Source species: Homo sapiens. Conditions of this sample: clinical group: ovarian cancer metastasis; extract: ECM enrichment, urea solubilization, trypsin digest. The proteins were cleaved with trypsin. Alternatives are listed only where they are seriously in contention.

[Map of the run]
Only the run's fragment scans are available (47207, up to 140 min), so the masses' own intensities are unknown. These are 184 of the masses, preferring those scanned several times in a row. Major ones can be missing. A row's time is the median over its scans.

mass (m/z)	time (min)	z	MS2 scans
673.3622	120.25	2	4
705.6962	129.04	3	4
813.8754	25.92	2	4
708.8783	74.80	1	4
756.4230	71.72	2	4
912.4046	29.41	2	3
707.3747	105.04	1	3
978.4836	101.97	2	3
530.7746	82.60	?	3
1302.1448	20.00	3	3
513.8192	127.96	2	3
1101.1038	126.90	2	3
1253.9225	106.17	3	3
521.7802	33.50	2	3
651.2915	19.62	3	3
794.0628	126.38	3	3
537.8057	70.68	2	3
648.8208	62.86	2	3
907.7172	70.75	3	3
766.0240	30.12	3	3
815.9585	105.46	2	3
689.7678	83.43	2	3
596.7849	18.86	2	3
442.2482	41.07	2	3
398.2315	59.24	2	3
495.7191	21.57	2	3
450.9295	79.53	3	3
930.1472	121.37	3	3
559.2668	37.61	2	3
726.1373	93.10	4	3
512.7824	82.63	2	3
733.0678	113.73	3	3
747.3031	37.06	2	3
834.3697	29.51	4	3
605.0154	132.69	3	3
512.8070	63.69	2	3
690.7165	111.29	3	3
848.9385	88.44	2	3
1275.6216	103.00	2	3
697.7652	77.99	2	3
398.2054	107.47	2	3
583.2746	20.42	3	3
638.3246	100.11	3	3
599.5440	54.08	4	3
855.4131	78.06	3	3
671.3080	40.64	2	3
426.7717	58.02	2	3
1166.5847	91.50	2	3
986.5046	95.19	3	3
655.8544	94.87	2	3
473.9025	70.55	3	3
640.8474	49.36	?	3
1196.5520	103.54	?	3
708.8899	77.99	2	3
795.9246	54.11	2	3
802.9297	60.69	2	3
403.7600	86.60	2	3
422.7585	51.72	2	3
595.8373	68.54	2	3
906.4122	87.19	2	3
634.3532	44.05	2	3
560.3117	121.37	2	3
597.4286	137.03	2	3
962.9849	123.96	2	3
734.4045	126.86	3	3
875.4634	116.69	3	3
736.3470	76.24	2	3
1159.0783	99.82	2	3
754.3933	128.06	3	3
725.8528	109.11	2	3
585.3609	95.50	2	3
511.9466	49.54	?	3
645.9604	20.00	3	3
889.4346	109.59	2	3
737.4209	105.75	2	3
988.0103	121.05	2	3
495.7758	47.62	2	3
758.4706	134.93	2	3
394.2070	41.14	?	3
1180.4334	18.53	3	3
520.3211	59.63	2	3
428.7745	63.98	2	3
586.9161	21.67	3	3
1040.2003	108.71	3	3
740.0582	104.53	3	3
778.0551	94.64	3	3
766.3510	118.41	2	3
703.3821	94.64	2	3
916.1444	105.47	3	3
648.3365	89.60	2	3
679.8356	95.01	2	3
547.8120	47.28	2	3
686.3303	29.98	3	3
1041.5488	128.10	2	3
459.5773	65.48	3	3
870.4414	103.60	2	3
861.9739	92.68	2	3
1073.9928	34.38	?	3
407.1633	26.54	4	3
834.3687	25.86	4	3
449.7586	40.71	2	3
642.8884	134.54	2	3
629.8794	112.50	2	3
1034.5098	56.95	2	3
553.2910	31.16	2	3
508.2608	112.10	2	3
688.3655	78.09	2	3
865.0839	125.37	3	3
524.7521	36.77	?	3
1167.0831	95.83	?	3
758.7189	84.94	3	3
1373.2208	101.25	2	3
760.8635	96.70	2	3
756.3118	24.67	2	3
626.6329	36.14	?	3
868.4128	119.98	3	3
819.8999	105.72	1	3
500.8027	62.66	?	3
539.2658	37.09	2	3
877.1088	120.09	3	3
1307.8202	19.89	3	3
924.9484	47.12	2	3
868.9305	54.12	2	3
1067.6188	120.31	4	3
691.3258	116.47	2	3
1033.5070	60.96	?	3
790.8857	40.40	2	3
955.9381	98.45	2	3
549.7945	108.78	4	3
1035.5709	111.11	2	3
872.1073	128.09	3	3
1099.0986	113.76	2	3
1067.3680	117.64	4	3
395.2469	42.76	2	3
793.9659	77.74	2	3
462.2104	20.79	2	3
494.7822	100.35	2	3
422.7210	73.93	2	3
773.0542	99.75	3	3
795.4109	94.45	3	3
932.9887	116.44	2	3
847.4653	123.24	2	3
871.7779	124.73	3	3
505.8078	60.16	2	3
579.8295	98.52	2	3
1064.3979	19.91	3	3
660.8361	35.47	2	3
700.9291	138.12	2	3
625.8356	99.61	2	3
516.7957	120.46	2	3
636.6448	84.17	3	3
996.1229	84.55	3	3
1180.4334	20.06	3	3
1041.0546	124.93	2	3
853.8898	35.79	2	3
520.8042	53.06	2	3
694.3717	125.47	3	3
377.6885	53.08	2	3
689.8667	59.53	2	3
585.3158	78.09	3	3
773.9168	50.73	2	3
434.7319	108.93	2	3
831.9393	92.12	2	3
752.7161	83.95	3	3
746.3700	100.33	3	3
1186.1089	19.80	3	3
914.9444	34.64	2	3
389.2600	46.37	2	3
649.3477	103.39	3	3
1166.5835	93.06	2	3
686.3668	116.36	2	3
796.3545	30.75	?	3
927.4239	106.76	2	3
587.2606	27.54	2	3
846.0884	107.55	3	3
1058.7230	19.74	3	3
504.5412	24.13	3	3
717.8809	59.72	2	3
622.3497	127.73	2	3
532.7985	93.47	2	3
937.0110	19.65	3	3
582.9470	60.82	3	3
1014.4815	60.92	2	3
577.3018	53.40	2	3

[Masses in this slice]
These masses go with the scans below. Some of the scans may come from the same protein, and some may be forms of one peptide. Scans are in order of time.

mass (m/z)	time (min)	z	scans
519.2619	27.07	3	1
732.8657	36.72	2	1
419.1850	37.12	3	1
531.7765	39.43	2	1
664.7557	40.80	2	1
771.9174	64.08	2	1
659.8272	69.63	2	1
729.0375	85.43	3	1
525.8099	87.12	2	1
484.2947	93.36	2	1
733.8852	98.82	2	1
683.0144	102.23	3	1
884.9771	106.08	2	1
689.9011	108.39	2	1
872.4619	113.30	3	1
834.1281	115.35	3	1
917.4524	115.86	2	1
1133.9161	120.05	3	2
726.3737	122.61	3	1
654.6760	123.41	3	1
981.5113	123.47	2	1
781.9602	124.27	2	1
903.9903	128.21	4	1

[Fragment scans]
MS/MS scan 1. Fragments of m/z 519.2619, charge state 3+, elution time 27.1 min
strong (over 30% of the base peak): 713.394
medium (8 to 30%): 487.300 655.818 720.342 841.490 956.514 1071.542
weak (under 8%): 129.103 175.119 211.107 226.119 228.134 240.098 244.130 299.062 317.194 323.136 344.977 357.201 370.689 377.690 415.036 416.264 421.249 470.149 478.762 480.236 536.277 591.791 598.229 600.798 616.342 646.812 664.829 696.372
Assignments: y1 +R = 175.12, y3 +AA = 317.19, y4 +V = 416.26, y5 +A = 487.30, y6 +E = 616.34, y7 +P = 713.39, y7^2 = 357.20, y8 +K = 841.49, y8^2 = 421.25, y9 +D = 956.51, y9^2 = 478.76, y10 +D = 1071.54, y10^2 = 536.28, y11^2 +E = 600.80, y12^2 +Q = 664.83, b2 +VQ = 228.13, b12^2 = 655.82, y7-17 = 696.37, y11-18^2 = 591.79, y13-17^2 = 720.34, b2-17 = 211.11, b12-18^2 = 646.81, internal-DK = 244.13
First choice: VQQEDDKPEAVAAR (prob. 99%)

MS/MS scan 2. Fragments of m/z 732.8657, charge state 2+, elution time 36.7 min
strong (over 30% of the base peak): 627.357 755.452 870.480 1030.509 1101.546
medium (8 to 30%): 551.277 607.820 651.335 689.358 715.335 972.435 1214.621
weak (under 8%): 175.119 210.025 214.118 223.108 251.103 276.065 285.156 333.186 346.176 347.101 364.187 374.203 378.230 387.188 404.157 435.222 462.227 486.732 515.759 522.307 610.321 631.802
Assignments: y1 +R = 175.12, y5 = 627.36, y6 +K = 755.45, y6^2 = 378.23, y7 +D = 870.48, y8 +C[Carbamidomethyl] = 1030.51, y8^2 = 515.76, y9 +A = 1101.55, y9^2 = 551.28, y10 +I = 1214.62, y10^2 = 607.82, y11^2 +S = 651.34, b2 +YS = 251.10, b3 +I = 364.19, b4 +A = 435.22, b3-18 = 346.18, a2 = 223.11, internal-C[Carbamidomethyl]D = 276.07, internal-AC[Carbamidomethyl]D = 347.10, internal-C[Carbamidomethyl]DK = 404.16
First choice: YSIAC[Carbamidomethyl]DKPQQVR (prob. 99%)

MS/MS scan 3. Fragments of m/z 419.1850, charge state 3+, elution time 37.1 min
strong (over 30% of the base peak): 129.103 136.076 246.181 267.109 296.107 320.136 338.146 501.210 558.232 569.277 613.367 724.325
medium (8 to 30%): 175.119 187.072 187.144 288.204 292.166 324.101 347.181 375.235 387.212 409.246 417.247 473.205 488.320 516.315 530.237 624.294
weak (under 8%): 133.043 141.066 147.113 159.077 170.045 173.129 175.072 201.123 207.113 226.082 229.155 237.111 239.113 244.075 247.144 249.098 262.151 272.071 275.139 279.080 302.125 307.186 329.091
Assignments: y2 +KV = 246.18, y3 +Y = 409.25, y4 +C[Carbamidomethyl] = 569.28, b2 +HE = 267.11, b3 +A = 338.15, b4 +Y = 501.21, b5 +G = 558.23, y2-17 = 229.16, b2-18 = 249.10, b3-18 = 320.14, a2 = 239.11, a5 = 530.24, internal-GE-28 = 159.08, internal-GE = 187.07, internal-YK = 292.17, internal-C[Carbamidomethyl]Y-28 = 296.11, internal-C[Carbamidomethyl]Y = 324.10, immonium C(cam) = 133.04, immonium Y = 136.08
First choice: HEAYGEC[Carbamidomethyl]YKV (prob. 99%)

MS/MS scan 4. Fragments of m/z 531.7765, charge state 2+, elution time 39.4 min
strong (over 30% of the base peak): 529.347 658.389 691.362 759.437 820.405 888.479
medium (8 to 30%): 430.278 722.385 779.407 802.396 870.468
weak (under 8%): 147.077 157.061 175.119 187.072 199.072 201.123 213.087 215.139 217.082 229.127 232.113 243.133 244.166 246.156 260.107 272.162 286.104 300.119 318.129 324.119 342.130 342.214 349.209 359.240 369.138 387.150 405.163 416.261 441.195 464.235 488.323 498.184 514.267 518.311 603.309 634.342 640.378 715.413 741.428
Assignments: y1 +R = 175.12, y2 +A = 246.16, y3 +L = 359.24, y4 +A = 430.28, y5 +V = 529.35, y6 +E = 658.39, y7 +T = 759.44, y8 +E = 888.48, b4 = 405.16, y2-17 = 229.13, y3-17 = 342.21, y6-18 = 640.38, y7-18 = 741.43, y8-18 = 870.47, b2-18 = 157.06, b3-18 = 286.10, b4-18 = 387.15, a2 = 147.08, internal-SE-18 = 199.07, internal-SE = 217.08, internal-SET-18 = 300.12, internal-SET = 318.13
First choice: SSETEVALAR (prob. 99%)

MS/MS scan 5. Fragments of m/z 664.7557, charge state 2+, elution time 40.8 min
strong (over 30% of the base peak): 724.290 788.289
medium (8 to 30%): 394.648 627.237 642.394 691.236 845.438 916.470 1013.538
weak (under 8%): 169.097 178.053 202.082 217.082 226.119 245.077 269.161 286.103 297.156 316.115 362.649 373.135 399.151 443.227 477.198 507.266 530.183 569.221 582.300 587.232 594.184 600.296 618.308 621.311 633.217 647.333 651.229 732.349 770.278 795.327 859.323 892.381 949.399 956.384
Assignments: y4 = 594.18, y5 +P = 691.24, y6 +P = 788.29, y6^2 = 394.65, y7 +A = 859.32, y8 +P = 956.38, b2 +DE = 245.08, b3 +A = 316.12, b4 +G = 373.14, y4-64 = 530.18, y5-64 = 627.24, y6-64 = 724.29, y6-64^2 = 362.65, y7-64 = 795.33, y8-64 = 892.38, y9-64 = 949.40, a2 = 217.08, internal-PA = 169.10, internal-AGP = 226.12, internal-AGPA = 297.16, internal-PPC[Carbamidomethyl]MM[Oxidation] = 633.22
First choice: DEAGPAPPC[Carbamidomethyl]MM[Oxidation]H (prob. 50%); else DEAGPAPPC[Carbamidomethyl]M[Oxidation]MH (prob. 45%)
These differ only in where the modification sits.

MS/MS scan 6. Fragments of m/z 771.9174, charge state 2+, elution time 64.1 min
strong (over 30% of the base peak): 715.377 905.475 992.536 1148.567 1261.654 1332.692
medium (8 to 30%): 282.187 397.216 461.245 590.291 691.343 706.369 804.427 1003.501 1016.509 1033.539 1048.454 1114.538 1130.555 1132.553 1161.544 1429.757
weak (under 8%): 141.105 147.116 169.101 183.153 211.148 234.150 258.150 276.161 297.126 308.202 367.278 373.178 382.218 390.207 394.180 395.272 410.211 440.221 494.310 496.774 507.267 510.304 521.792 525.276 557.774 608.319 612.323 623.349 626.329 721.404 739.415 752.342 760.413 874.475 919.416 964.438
Assignments: y1 +K = 147.12, y2 +E = 276.16, y3 +N = 390.21, y4 +A = 461.25, y5 +E = 590.29, y6 +T = 691.34, y7 +I = 804.43, y8 +T = 905.48, y9 +Q = 1033.54, y10 +N[Deamidated] = 1148.57, y11 +I = 1261.65, y12 +A = 1332.69, y13 +P = 1429.76, y13^2 = 715.38, b2 +IP = 211.15, b3 +A = 282.19, b4 +I = 395.27, b5 +N[Deamidated] = 510.30, b7 +QT = 739.42, y2-18 = 258.15, y3-17 = 373.18, y9-17 = 1016.51, y10-18 = 1130.56, y13-18^2 = 706.37, b7-18 = 721.40, a2 = 183.15, a4 = 367.28, internal-PA-28 = 141.11, internal-PA = 169.10, internal-PAIN[Deamidated] = 397.22, internal-PAIN[Deamidated]Q = 525.28, internal-PAIN[Deamidated]QT = 626.33
First choice: IPAIN[Deamidated]QTITEANEK (prob. 90%)

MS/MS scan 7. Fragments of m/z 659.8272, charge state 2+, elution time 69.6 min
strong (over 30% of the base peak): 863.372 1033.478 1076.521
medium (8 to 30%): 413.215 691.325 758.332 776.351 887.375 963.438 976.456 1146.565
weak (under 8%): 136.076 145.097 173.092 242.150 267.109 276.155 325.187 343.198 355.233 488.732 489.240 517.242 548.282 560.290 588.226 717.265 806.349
Assignments: y2 +EK = 276.16, y3 +H = 413.22, y5 +MF = 691.33, y6 +D = 806.35, y7 +G = 863.37, y8 +I = 976.46, y8^2 = 488.73, y9 +G = 1033.48, y9^2 = 517.24, y10 +I = 1146.57, b2 +TA = 173.09, b4 +IG = 343.20, b4-18 = 325.19, a2 = 145.10, internal-AIG = 242.15, internal-HE = 267.11, internal-AIGI = 355.23
First choice: TAIGIGDMFHEK (prob. 99%)

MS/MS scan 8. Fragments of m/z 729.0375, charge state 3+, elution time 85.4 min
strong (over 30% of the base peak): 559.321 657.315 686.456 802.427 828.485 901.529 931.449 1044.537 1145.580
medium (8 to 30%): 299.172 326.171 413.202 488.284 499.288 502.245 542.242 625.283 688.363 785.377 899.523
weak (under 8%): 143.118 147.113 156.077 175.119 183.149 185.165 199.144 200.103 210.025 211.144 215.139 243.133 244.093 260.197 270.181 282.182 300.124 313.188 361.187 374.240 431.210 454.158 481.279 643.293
Assignments: y1 +K = 147.11, y2 +I = 260.20, y3 +N = 374.24, y4 +N = 488.28, y5 +A = 559.32, y6 +E = 688.36, y8 +EN = 931.45, y9 +L = 1044.54, y10 +T = 1145.58, b3 +VAQ = 299.17, b5 +LS = 499.29, y7-17 = 785.38, b5-18 = 481.28, a2 = 143.12, internal-PL-28 = 183.15, internal-AQ = 200.10, internal-PL = 211.14, internal-TL = 215.14, internal-LE = 243.13, internal-EN = 244.09, internal-AQL = 313.19, internal-PLD = 326.17, internal-SPLD = 413.20, internal-SETL = 431.21, internal-PLDSE = 542.24, internal-PLDSET = 643.29
First choice: VAQLSPLDSETLENEANNIK (prob. 99%)

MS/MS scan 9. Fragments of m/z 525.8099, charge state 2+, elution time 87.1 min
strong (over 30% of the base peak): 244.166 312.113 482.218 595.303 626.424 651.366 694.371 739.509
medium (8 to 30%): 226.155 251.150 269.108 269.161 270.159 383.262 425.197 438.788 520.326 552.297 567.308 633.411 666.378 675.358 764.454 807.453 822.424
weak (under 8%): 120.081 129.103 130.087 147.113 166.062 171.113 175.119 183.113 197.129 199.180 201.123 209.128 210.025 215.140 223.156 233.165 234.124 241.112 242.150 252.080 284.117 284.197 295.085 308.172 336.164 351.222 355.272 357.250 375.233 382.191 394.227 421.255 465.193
Assignments: y1 +K = 147.11, y2 +P = 244.17, y3 +I = 357.25, y6 +GLV = 626.42, y7 +L = 739.51, y8^2 +H = 438.79, b2 +[Carbamyl]-MH = 312.11, b3 +L = 425.20, b4 +G = 482.22, b5 +L = 595.30, b6 +V = 694.37, b7 +I = 807.45, y1-18 = 129.10, y1-17 = 130.09, y2-18 = 226.16, a2 = 284.12, a5 = 567.31, a6 = 666.38, internal-LG = 171.11, internal-HL-28 = 223.16, internal-HL = 251.15, internal-LGL = 284.20, internal-HLG = 308.17, internal-LGLV = 383.26, internal-HLGL = 421.26
First choice: [Carbamyl]-MHLGLVIPK (prob. 90%)

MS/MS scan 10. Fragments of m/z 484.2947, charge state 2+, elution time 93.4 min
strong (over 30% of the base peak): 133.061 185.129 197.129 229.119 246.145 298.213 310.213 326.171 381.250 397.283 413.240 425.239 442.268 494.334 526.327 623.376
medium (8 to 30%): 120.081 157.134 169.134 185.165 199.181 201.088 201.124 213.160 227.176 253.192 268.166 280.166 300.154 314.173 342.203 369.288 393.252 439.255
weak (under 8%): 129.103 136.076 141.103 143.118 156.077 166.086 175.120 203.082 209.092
Assignments: y1 +N = 133.06, y2 +I = 246.15, y4 +PV = 442.27, b2 +AL = 185.13, b3 +L = 298.21, b4 +V = 397.28, b5 +E = 526.33, b6 +P = 623.38, y2-17 = 229.12, y4-17 = 425.24, a2 = 157.13, a4 = 369.29, internal-PV-28 = 169.13, internal-LV-28 = 185.17, internal-PV = 197.13, internal-LL-28 = 199.18, internal-LV = 213.16, internal-LL = 227.18, internal-PVI = 310.21, internal-VEP = 326.17, internal-LVE = 342.20, internal-LVEP = 439.26
First choice: ALLVEPVIN (prob. 99%)

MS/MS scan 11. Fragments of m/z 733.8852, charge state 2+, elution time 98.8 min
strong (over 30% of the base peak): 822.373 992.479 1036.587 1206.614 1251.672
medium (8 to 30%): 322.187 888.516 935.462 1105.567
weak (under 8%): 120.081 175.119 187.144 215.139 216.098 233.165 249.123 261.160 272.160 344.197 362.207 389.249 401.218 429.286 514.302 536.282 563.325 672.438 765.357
Assignments: y1 +R = 175.12, y2 +F = 322.19, y4 +VD = 536.28, y6 +ND = 765.36, y7 +G = 822.37, y8 +I = 935.46, y9 +G = 992.48, y10 +I = 1105.57, y11 +T = 1206.61, b2 +IF = 261.16, b3 +T = 362.21, b3-18 = 344.20, b5-18 = 514.30, a2 = 233.17, internal-TI-28 = 187.14, internal-TI = 215.14, internal-FT = 249.12, internal-TIG = 272.16, immonium F = 120.08
First choice: IFTIGIGNDVDFR (prob. 99%)

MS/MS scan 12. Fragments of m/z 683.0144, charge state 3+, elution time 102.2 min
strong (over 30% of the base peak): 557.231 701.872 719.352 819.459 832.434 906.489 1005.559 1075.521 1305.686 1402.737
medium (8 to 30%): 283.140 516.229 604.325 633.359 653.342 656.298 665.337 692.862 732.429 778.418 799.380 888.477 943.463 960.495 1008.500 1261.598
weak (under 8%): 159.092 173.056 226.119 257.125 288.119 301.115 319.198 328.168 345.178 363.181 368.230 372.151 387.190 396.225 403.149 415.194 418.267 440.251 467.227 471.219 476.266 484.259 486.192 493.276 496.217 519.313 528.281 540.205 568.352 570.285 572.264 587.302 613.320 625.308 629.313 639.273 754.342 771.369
Assignments: y3 +ATK = 319.20, y4 +V = 418.27, y5 +T = 519.31, y6 +N = 633.36, y7 +V = 732.43, y8 +S = 819.46, y9 +S = 906.49, y10 +V = 1005.56, b1 +[Carbamyl]-E = 173.06, b2 +Q = 301.12, b3 +A = 372.15, b4 +N = 486.19, b5 +A = 557.23, b6 +V = 656.30, y9-18 = 888.48, b5-17 = 540.21, b6-17 = 639.27, internal-ANA = 257.13, internal-SEA = 288.12, internal-AVSE = 387.19
First choice: [Carbamyl]-EQANAVSEAVVSSVNTVATK (prob. 90%)

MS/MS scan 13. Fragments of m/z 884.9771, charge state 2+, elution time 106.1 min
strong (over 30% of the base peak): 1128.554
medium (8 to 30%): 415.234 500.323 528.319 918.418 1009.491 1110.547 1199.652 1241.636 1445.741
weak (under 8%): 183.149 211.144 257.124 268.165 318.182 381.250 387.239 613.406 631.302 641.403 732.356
Assignments: y2 +HT = 257.12, y6 = 631.30, y7 +T = 732.36, y9 +GE = 918.42, y11 +PL = 1128.55, y12 +I = 1241.64, y14 +GF = 1445.74, b2 +IP = 211.14, b4 +IG = 381.25, b5 +F = 528.32, b6 +I = 641.40, y11-18 = 1110.55, a2 = 183.15, a5 = 500.32, a6 = 613.41, internal-PIG = 268.17, internal-IGF = 318.18, internal-PIGF = 415.23
First choice: IPIGFIPLGETSSLSHT (prob. 99%)

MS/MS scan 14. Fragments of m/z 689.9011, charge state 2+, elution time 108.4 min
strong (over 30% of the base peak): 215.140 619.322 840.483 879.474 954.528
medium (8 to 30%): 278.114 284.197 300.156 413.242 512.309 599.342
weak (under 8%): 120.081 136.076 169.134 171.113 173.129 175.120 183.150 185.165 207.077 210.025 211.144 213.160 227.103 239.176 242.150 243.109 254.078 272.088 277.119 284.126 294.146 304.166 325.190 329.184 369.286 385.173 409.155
Assignments: y2 +PV = 215.14, b2 +LV = 213.16, b3 +A = 284.20, b4 +E = 413.24, b5 +V = 512.31, b6 +S = 599.34, b8 +LQ = 840.48, b9 +N = 954.53, a2 = 185.17, internal-VA = 171.11, internal-PL-28 = 183.15, internal-PL = 211.14, internal-LQ = 242.15, internal-QN = 243.11, internal-VAE = 300.16, internal-NPL = 325.19, internal-SLQ = 329.18
First choice: LVAEVSLQNPLPV (prob. 99%)

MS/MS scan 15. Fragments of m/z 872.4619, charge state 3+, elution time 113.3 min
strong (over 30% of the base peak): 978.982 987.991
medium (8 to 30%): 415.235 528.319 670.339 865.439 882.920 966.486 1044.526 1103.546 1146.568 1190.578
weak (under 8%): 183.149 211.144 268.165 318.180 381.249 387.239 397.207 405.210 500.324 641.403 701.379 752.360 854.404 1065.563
Relative to scan 13, the neutral mass is about 846.42 Da heavier. The peaks in common include that scan's b2, b4, b5 and b6. Moved by the same mass: scan 13's y2 to 1103.55 (y10 here).
Assignments: y3 +GNK = 318.18, y4 +S = 405.21, y7 +FAE = 752.36, y8 +L = 865.44, y9 +T = 966.49, y10 +H = 1103.55, y11 +S = 1190.58, y16^2 = 854.40, y17^2 +G = 882.92, y19^2 +PL = 987.99, y20^2 +I = 1044.53, y22^2 +GF = 1146.57, b2 +IP = 211.14, b4 +IG = 381.25, b5 +F = 528.32, b6 +I = 641.40, y19-18^2 = 978.98, a2 = 183.15, a5 = 500.32, internal-PIG = 268.17, internal-PLGE = 397.21, internal-PIGF = 415.24
First choice: IPIGFIPLGETSSLSHTLFAESGNK (prob. 99%)

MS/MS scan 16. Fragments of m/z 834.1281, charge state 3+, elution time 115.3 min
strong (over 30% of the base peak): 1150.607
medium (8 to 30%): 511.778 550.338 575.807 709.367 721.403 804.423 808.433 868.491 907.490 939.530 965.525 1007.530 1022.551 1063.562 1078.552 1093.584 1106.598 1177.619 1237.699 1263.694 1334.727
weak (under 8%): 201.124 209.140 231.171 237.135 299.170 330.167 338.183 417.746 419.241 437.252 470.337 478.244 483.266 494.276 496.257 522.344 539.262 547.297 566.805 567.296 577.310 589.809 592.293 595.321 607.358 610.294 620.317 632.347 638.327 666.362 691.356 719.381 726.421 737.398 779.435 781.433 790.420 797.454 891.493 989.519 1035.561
Assignments: y2 +VL = 231.17, y7 = 726.42, y8 +A = 797.45, y9 +A = 868.49, y10 +A = 939.53, y13 +AQV = 1237.70, b2 +HV = 237.14, b3 +T = 338.18, b4 +V = 437.25, b5 +I = 550.34, b6 +G = 607.36, b8 +GG = 721.40, b9^2 +L = 417.75, b10 +M = 965.53, b10^2 = 483.27, b11 +G = 1022.55, b11^2 = 511.78, b12 +A = 1093.58, b12^2 = 547.30, b13 +G = 1150.61, b13^2 = 575.81, b14 +I = 1263.69, b14^2 = 632.35, b15 +A = 1334.73, b17^2 +QV = 781.43, b23^2 = 1035.56, b4-18 = 419.24, b13-18^2 = 566.81, b18-17^2 = 808.43, a2 = 209.14, a5 = 522.34, internal-VT = 201.12, internal-AQV = 299.17
First choice: HVTVIGGGLMGAGIAQVAAATGHTVVL (prob. 99%)

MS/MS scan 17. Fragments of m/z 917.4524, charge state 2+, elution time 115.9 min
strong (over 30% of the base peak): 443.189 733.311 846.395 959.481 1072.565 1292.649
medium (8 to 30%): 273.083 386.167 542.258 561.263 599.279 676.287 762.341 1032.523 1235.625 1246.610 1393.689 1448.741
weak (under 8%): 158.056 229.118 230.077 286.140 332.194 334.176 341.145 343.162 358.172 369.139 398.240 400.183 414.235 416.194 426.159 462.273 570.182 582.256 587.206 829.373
Assignments: y3 +NAK = 332.19, y5 +ND = 561.26, y6 +D = 676.29, y7 +G = 733.31, y8 +I = 846.40, y9 +L = 959.48, y10 +L = 1072.57, y11 +Y = 1235.63, y12 +G = 1292.65, y14 +GV = 1448.74, b1 +[Carbamyl]-N = 158.06, b2 +D = 273.08, b3 +L = 386.17, b4 +G = 443.19, b5 +V = 542.26, b6 +G = 599.28, b7 +Y = 762.34, y8-17 = 829.37, b3-17 = 369.14, b4-17 = 426.16, b6-17 = 582.26, a3 = 358.17, internal-DL = 229.12, internal-DN = 230.08, internal-DLG = 286.14, internal-GYL = 334.18, internal-IGDN = 400.18
First choice: [Carbamyl]-NDLGVGYLLIGDNDNAK (prob. 85%)

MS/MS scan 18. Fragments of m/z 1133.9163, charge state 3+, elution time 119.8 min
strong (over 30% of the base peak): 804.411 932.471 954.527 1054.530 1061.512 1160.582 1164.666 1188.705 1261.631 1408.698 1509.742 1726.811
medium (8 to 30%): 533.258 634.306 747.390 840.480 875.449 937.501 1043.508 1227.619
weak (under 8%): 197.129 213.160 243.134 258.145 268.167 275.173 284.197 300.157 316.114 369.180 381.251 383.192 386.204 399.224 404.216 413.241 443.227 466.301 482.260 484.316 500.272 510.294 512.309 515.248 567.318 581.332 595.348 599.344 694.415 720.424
Compared with scan 14, this peptide measures about 2020.94 Da heavier. The peaks in common include scan 14's b2, b3, b4, b5, b6, b8 and b9.
Assignments: y2 +QK = 275.17, y3 +E = 404.22, y4 +E = 533.26, y5 +T = 634.31, y6 +L = 747.39, y7 +G = 804.41, y8 +A = 875.45, y9 +G = 932.47, y10 +E = 1061.51, y11 +V = 1160.58, y12 +T = 1261.63, y13 +F = 1408.70, y14 +T = 1509.74, y16 +GC[Carbamidomethyl] = 1726.81, b2 +LV = 213.16, b3 +A = 284.20, b4 +E = 413.24, b5 +V = 512.31, b6 +S = 599.34, b8 +LQ = 840.48, b9 +N = 954.53, b11 +PL = 1164.67, y2-17 = 258.15, y3-18 = 386.20, y4-18 = 515.25, y10-18 = 1043.51, b6-18 = 581.33, b7-18 = 694.42, b9-17 = 937.50, a5 = 484.32, internal-PV = 197.13, internal-LE = 243.13, internal-PVA = 268.17, internal-VAE = 300.16, internal-LPVA = 381.25, internal-VAEV = 399.22, internal-SLQN = 443.23, internal-PVALE = 510.29, internal-PVALEG = 567.32
First choice: LVAEVSLQNPLPVALEGC[Carbamidomethyl]TFTVEGAGLTEEQK (prob. 99%)

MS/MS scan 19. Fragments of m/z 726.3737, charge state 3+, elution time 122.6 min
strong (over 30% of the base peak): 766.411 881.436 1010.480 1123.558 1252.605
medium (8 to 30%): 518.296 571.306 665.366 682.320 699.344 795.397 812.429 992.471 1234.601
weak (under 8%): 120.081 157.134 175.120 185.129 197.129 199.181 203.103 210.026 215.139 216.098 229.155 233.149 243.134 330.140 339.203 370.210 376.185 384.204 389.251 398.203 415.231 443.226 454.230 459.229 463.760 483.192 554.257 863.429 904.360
Assignments: y1 +R = 175.12, y3 +TL = 389.25, y4 +E = 518.30, y5 +F = 665.37, y6 +T = 766.41, y7 +D = 881.44, y8 +E = 1010.48, y9 +I = 1123.56, y10 +E = 1252.61, b2 +TN = 216.10, b3 +N = 330.14, b4 +I = 443.23, b6 +QQ = 699.34, b7 +I = 812.43, y7-18 = 863.43, y8-18 = 992.47, y10-18 = 1234.60, b5-17 = 554.26, b6-17 = 682.32, b7-17 = 795.40, a4 = 415.23, internal-TL-18 = 197.13, internal-TL = 215.14, internal-IE = 243.13, internal-IQQ = 370.21, immonium F = 120.08
First choice: TNNIQQIIEIEDTFETLR (prob. 99%)

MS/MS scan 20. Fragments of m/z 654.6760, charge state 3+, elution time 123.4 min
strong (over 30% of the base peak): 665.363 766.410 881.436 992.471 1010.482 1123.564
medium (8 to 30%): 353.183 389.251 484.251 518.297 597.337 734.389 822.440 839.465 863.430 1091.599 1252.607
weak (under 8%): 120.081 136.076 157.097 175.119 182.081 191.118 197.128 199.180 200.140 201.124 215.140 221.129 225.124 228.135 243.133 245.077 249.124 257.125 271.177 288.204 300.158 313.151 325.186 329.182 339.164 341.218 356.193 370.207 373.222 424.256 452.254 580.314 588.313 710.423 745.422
Compared with scan 19, the neutral mass is about 215.09 Da lighter. Recurring here: that scan's y3, y4, y5, y6, y7, y8, y9 and y10. Shifted by that mass: that scan's b4 to 228.14 (b2 here), b6 to 484.25 (b4 here), b7 to 597.34 (b5 here).
Assignments: y1 +R = 175.12, y2 +L = 288.20, y3 +T = 389.25, y4 +E = 518.30, y5 +F = 665.36, y6 +T = 766.41, y7 +D = 881.44, y8 +E = 1010.48, y9 +I = 1123.56, y10 +E = 1252.61, b2 +NI = 228.14, b3 +Q = 356.19, b4 +Q = 484.25, b5 +I = 597.34, b6 +I = 710.42, b7 +E = 839.47, y2-17 = 271.18, y7-18 = 863.43, y8-18 = 992.47, b3-17 = 339.16, b5-17 = 580.31, b7-17 = 822.44, a2 = 200.14, internal-TL-18 = 197.13, internal-TL = 215.14, internal-TF-28 = 221.13, internal-IE-18 = 225.12, internal-IE = 243.13, internal-ED = 245.08, internal-TF = 249.12, internal-QQ = 257.13, internal-IQQ = 370.21, immonium F = 120.08
First choice: NIQQIIEIEDTFETLR (prob. 99%)

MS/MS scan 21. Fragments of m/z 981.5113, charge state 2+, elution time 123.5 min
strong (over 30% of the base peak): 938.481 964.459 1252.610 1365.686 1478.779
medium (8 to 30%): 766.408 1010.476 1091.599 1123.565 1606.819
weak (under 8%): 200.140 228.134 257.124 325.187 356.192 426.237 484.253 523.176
Same neutral mass as scan 20, at another charge and at about the same time. Shared peaks include scan 20's b2, b3, b4, y6, y8, y9 and y10.
Assignments: y6 = 766.41, y8 +ED = 1010.48, y9 +I = 1123.57, y10 +E = 1252.61, y11 +I = 1365.69, y12 +I = 1478.78, y13 +Q = 1606.82, b2 +NI = 228.13, b3 +Q = 356.19, b4 +Q = 484.25, a2 = 200.14, internal-QQ = 257.12
First choice: NIQQIIEIEDTFETLR (prob. 99%)

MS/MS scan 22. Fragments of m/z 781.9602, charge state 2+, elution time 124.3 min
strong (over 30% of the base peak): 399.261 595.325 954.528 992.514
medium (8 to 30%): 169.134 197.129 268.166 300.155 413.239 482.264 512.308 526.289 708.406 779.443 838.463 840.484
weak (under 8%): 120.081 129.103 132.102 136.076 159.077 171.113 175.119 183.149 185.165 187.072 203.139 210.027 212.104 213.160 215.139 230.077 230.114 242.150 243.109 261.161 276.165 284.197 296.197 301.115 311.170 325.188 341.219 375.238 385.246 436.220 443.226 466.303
Compared with scan 14, the neutral mass is about 184.12 Da heavier. Recurring here: that scan's b2, b3, b4, b5, b8 and b9. Moved by the same mass: scan 14's y2 to 399.26 (y4 here).
Assignments: y1 +L = 132.10, y2 +A = 203.14, y4 +PV = 399.26, b2 +LV = 213.16, b3 +A = 284.20, b4 +E = 413.24, b5 +V = 512.31, b8 +SLQ = 840.48, b9 +N = 954.53, a2 = 185.17, a4 = 385.25, internal-PV-28 = 169.13, internal-VA = 171.11, internal-PV = 197.13, internal-NP = 212.10, internal-LQ = 242.15, internal-QN = 243.11, internal-PVA = 268.17, internal-VAE = 300.16, internal-NPL = 325.19, internal-SLQN = 443.23
First choice: LVAEVSLQNPLPVAL (prob. 99%)

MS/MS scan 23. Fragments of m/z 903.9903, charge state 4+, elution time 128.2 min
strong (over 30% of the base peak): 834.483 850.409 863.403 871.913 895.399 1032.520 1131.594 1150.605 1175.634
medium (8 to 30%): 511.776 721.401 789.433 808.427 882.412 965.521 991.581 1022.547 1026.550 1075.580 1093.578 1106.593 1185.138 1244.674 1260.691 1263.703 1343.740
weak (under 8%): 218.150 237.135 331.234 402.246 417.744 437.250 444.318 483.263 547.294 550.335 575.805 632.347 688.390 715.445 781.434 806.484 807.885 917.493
Compared with scan 16, the neutral mass is about 1112.57 Da heavier. Shared peaks include that scan's b11, b11^2, b12, b12^2, b13, b13^2, b14^2 and b17^2. Moved by the same mass: that scan's y2 to 1343.74 (y12 here).
Assignments: y2 +AK = 218.15, y3 +L = 331.23, y4 +I = 444.32, y6 +ED = 688.39, y7 +T = 789.43, y8 +Q = 917.49, y9 +D = 1032.52, y10 +V = 1131.59, y11 +L = 1244.67, y12 +V = 1343.74, y20^2 = 1026.55, y23^2 +AQV = 1175.63, y25^2 +GI = 1260.69, b2 +HV = 237.14, b4 +TV = 437.25, b5 +I = 550.34, b8 +GGG = 721.40, b9 +L = 834.48, b9^2 = 417.74, b10 +M = 965.52, b10^2 = 483.26, b11 +G = 1022.55, b11^2 = 511.78, b12 +A = 1093.58, b12^2 = 547.29, b13 +G = 1150.61, b13^2 = 575.81, b14^2 +I = 632.35, b17^2 +AQV = 781.43, b26^2 = 1185.14, b12-18 = 1075.58, b18-17^2 = 808.43, a9 = 806.48
First choice: HVTVIGGGLMGAGIAQVAAATGHTVVLVDQTEDILAK (prob. 99%)

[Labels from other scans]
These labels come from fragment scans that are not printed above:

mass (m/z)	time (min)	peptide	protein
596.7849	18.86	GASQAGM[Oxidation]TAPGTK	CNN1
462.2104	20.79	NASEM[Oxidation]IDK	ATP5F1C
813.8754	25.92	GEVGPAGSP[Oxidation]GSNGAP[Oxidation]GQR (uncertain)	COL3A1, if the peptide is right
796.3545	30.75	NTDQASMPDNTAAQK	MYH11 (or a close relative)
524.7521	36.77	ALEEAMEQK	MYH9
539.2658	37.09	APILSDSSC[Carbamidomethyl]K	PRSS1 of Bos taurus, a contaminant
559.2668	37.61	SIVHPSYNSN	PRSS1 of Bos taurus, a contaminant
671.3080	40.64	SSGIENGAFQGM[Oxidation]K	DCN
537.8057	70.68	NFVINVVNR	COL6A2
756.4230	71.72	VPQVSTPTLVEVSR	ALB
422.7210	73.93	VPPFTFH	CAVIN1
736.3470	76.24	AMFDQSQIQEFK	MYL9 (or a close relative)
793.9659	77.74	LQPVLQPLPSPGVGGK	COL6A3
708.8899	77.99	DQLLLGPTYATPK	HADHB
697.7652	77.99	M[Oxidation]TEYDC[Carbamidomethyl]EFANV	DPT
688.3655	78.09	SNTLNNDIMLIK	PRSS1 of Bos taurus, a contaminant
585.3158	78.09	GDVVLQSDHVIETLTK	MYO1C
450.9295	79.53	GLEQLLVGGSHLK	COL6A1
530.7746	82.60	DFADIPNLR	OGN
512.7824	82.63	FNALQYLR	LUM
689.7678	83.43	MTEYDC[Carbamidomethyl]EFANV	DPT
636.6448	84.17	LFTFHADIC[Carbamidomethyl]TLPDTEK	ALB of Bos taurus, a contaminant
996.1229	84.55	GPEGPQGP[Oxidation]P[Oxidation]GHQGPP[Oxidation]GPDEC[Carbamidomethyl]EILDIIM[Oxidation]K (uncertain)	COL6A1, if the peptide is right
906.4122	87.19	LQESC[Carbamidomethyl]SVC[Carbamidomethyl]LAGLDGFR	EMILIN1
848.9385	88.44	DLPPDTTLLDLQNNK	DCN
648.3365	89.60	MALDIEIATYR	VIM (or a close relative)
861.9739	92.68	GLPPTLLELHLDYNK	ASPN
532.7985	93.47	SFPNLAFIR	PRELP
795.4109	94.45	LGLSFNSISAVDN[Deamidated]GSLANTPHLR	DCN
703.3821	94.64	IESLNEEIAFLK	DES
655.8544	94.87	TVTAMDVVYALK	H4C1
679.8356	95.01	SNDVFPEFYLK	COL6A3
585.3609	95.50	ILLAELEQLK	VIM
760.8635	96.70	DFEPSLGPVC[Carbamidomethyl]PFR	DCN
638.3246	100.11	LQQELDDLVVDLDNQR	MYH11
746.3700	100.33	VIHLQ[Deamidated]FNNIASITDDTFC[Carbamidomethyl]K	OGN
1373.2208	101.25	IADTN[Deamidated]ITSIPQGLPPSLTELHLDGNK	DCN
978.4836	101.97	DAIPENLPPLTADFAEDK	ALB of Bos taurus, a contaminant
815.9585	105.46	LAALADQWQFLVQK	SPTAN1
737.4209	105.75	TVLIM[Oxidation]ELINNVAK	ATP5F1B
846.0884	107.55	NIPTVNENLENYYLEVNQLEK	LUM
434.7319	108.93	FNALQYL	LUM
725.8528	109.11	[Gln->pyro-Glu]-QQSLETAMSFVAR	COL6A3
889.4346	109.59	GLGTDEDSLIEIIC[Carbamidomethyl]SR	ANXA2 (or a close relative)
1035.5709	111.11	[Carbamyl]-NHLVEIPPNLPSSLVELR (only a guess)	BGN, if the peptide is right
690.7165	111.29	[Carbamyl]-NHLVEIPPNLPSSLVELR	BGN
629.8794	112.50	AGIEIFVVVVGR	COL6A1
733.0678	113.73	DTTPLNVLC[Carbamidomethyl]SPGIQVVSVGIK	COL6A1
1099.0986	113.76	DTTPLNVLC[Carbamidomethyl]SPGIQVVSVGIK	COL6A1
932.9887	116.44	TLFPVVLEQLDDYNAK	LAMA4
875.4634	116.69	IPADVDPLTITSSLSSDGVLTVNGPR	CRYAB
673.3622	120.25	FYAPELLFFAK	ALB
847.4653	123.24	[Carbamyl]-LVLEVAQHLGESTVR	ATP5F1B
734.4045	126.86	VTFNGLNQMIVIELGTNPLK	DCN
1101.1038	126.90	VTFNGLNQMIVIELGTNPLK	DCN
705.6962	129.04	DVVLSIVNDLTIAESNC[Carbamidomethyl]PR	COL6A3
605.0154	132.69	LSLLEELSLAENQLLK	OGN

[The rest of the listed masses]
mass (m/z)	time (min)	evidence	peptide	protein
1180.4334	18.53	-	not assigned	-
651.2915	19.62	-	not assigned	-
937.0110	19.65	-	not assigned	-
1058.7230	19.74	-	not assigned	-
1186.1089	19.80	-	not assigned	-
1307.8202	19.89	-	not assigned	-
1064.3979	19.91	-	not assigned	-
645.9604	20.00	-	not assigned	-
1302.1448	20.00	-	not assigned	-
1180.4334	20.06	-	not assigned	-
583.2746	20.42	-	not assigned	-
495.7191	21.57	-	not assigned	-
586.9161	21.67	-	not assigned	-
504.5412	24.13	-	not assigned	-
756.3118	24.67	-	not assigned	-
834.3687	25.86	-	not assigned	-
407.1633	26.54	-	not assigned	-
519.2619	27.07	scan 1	VQQEDDKPEAVAAR	AK4
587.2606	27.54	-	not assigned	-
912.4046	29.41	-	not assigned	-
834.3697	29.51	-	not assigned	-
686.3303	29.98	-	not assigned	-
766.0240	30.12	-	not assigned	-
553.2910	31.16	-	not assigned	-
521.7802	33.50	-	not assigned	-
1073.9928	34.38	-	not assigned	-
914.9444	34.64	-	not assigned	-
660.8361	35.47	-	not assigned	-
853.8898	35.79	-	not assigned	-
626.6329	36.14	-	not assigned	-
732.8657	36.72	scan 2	YSIAC[Carbamidomethyl]DKPQQVR	COL6A2
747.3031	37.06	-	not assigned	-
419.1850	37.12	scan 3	HEAYGEC[Carbamidomethyl]YKV	COL6A2
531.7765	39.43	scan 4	SSETEVALAR	MAP4
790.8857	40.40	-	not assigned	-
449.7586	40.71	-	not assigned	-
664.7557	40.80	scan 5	DEAGPAPPC[Carbamidomethyl]MM[Oxidation]H (site uncertain)	TINAGL1
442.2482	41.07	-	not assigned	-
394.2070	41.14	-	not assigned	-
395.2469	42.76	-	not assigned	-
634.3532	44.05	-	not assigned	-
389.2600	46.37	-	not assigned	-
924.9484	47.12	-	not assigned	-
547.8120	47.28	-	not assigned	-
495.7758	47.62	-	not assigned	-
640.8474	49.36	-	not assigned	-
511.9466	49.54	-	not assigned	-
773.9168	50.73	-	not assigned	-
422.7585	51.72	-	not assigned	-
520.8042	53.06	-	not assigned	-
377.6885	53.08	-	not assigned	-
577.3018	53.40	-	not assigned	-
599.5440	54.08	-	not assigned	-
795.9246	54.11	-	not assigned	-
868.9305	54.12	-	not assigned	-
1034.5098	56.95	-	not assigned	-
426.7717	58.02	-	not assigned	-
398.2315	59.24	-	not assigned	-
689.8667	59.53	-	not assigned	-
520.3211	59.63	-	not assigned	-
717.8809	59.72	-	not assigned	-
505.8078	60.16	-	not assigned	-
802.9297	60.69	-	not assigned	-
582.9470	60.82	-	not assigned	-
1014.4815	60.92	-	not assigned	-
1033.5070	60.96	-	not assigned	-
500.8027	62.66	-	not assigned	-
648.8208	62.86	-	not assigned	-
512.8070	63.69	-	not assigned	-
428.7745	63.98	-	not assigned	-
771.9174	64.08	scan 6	IPAIN[Deamidated]QTITEANEK	LAMC1
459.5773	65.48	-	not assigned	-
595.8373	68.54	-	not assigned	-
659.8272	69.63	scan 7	TAIGIGDMFHEK	COL6A2
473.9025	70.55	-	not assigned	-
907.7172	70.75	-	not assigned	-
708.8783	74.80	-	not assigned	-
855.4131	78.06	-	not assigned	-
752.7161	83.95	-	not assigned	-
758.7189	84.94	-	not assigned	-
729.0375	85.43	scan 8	VAQLSPLDSETLENEANNIK	LAMC1
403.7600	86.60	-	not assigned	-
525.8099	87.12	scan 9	[Carbamyl]-MHLGLVIPK	ASPH
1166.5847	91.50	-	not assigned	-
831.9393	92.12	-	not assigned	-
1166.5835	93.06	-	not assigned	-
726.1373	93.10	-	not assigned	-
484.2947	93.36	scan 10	ALLVEPVIN	TGM2
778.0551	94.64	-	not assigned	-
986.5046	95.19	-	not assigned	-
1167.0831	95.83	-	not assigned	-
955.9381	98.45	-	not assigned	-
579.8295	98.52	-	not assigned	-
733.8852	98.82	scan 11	IFTIGIGNDVDFR	ITIH5
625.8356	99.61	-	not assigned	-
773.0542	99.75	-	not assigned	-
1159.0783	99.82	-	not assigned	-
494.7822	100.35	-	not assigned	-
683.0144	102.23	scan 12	[Carbamyl]-EQANAVSEAVVSSVNTVATK	SNCG
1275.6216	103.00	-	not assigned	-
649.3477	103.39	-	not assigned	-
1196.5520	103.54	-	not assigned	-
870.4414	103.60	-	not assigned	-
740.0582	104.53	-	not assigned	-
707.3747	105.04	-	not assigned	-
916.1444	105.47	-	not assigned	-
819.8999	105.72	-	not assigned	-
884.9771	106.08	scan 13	IPIGFIPLGETSSLSHT	AGK
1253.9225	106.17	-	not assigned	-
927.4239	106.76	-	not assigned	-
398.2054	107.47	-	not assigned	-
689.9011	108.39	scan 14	LVAEVSLQNPLPV	TGM2
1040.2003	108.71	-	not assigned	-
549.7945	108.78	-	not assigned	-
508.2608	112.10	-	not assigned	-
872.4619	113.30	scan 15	IPIGFIPLGETSSLSHTLFAESGNK	AGK
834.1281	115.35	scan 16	HVTVIGGGLMGAGIAQVAAATGHTVVL	HADH
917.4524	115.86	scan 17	[Carbamyl]-NDLGVGYLLIGDNDNAK	ASPH
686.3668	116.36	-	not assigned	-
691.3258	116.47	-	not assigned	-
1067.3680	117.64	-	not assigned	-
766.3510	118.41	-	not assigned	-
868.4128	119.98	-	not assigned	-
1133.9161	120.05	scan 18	LVAEVSLQNPLPVALEGC[Carbamidomethyl]TFTVEGAGLTEEQK	TGM2
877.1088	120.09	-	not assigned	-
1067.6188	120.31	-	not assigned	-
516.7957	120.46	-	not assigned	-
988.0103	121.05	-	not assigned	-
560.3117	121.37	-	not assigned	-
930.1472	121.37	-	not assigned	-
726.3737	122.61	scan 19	TNNIQQIIEIEDTFETLR	TGFBI
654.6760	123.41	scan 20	NIQQIIEIEDTFETLR	TGFBI
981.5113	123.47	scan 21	NIQQIIEIEDTFETLR	TGFBI
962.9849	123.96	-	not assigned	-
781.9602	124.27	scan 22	LVAEVSLQNPLPVAL	TGM2
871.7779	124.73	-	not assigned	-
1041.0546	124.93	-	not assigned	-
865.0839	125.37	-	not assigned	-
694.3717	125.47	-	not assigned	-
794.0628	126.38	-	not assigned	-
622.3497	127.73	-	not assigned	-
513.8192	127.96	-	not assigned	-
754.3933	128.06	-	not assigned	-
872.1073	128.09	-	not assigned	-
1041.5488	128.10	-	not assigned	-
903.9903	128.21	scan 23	HVTVIGGGLMGAGIAQVAAATGHTVVLVDQTEDILAK	HADH
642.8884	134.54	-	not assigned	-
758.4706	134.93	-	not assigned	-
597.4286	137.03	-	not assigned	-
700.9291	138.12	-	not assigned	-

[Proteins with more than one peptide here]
- Scans 2, 3 and 7: 3 peptides of Collagen alpha-2(VI) chain (COL6A2, P12110). These scans cover residues 240-249, 755-766 and 773-784 of its 1019 residues.
- Scans 6 and 8: 2 peptides of Laminin subunit gamma-1 (LAMC1, P11047). These scans cover residues 1271-1290 and 1391-1404 of its 1609 residues.
- Scans 9 and 17: 2 peptides of Aspartyl/asparaginyl beta-hydroxylase (ASPH, Q12797). These scans cover residues 458-474 and 689-697 of its 758 residues.
- Scans 10, 14, 18 and 22: 4 peptides of Protein-glutamine gamma-glutamyltransferase 2 (TGM2, P21980). These scans cover residues 565-573 and 603-634 of its 687 residues.
- Scans 13 and 15: 2 peptides of Acylglycerol kinase, mitochondrial (AGK, Q53H12). These scans cover residues 147-171 of its 422 residues.
- Scans 16 and 23: 2 peptides of Hydroxyacyl-coenzyme A dehydrogenase, mitochondrial (HADH, Q16836). These scans cover residues 29-65 of its 314 residues.
- Scans 19, 20 and 21: 2 peptides of Transforming growth factor-beta-induced protein ig-h3 (TGFBI, Q15582). These scans cover residues 240-257 of its 683 residues.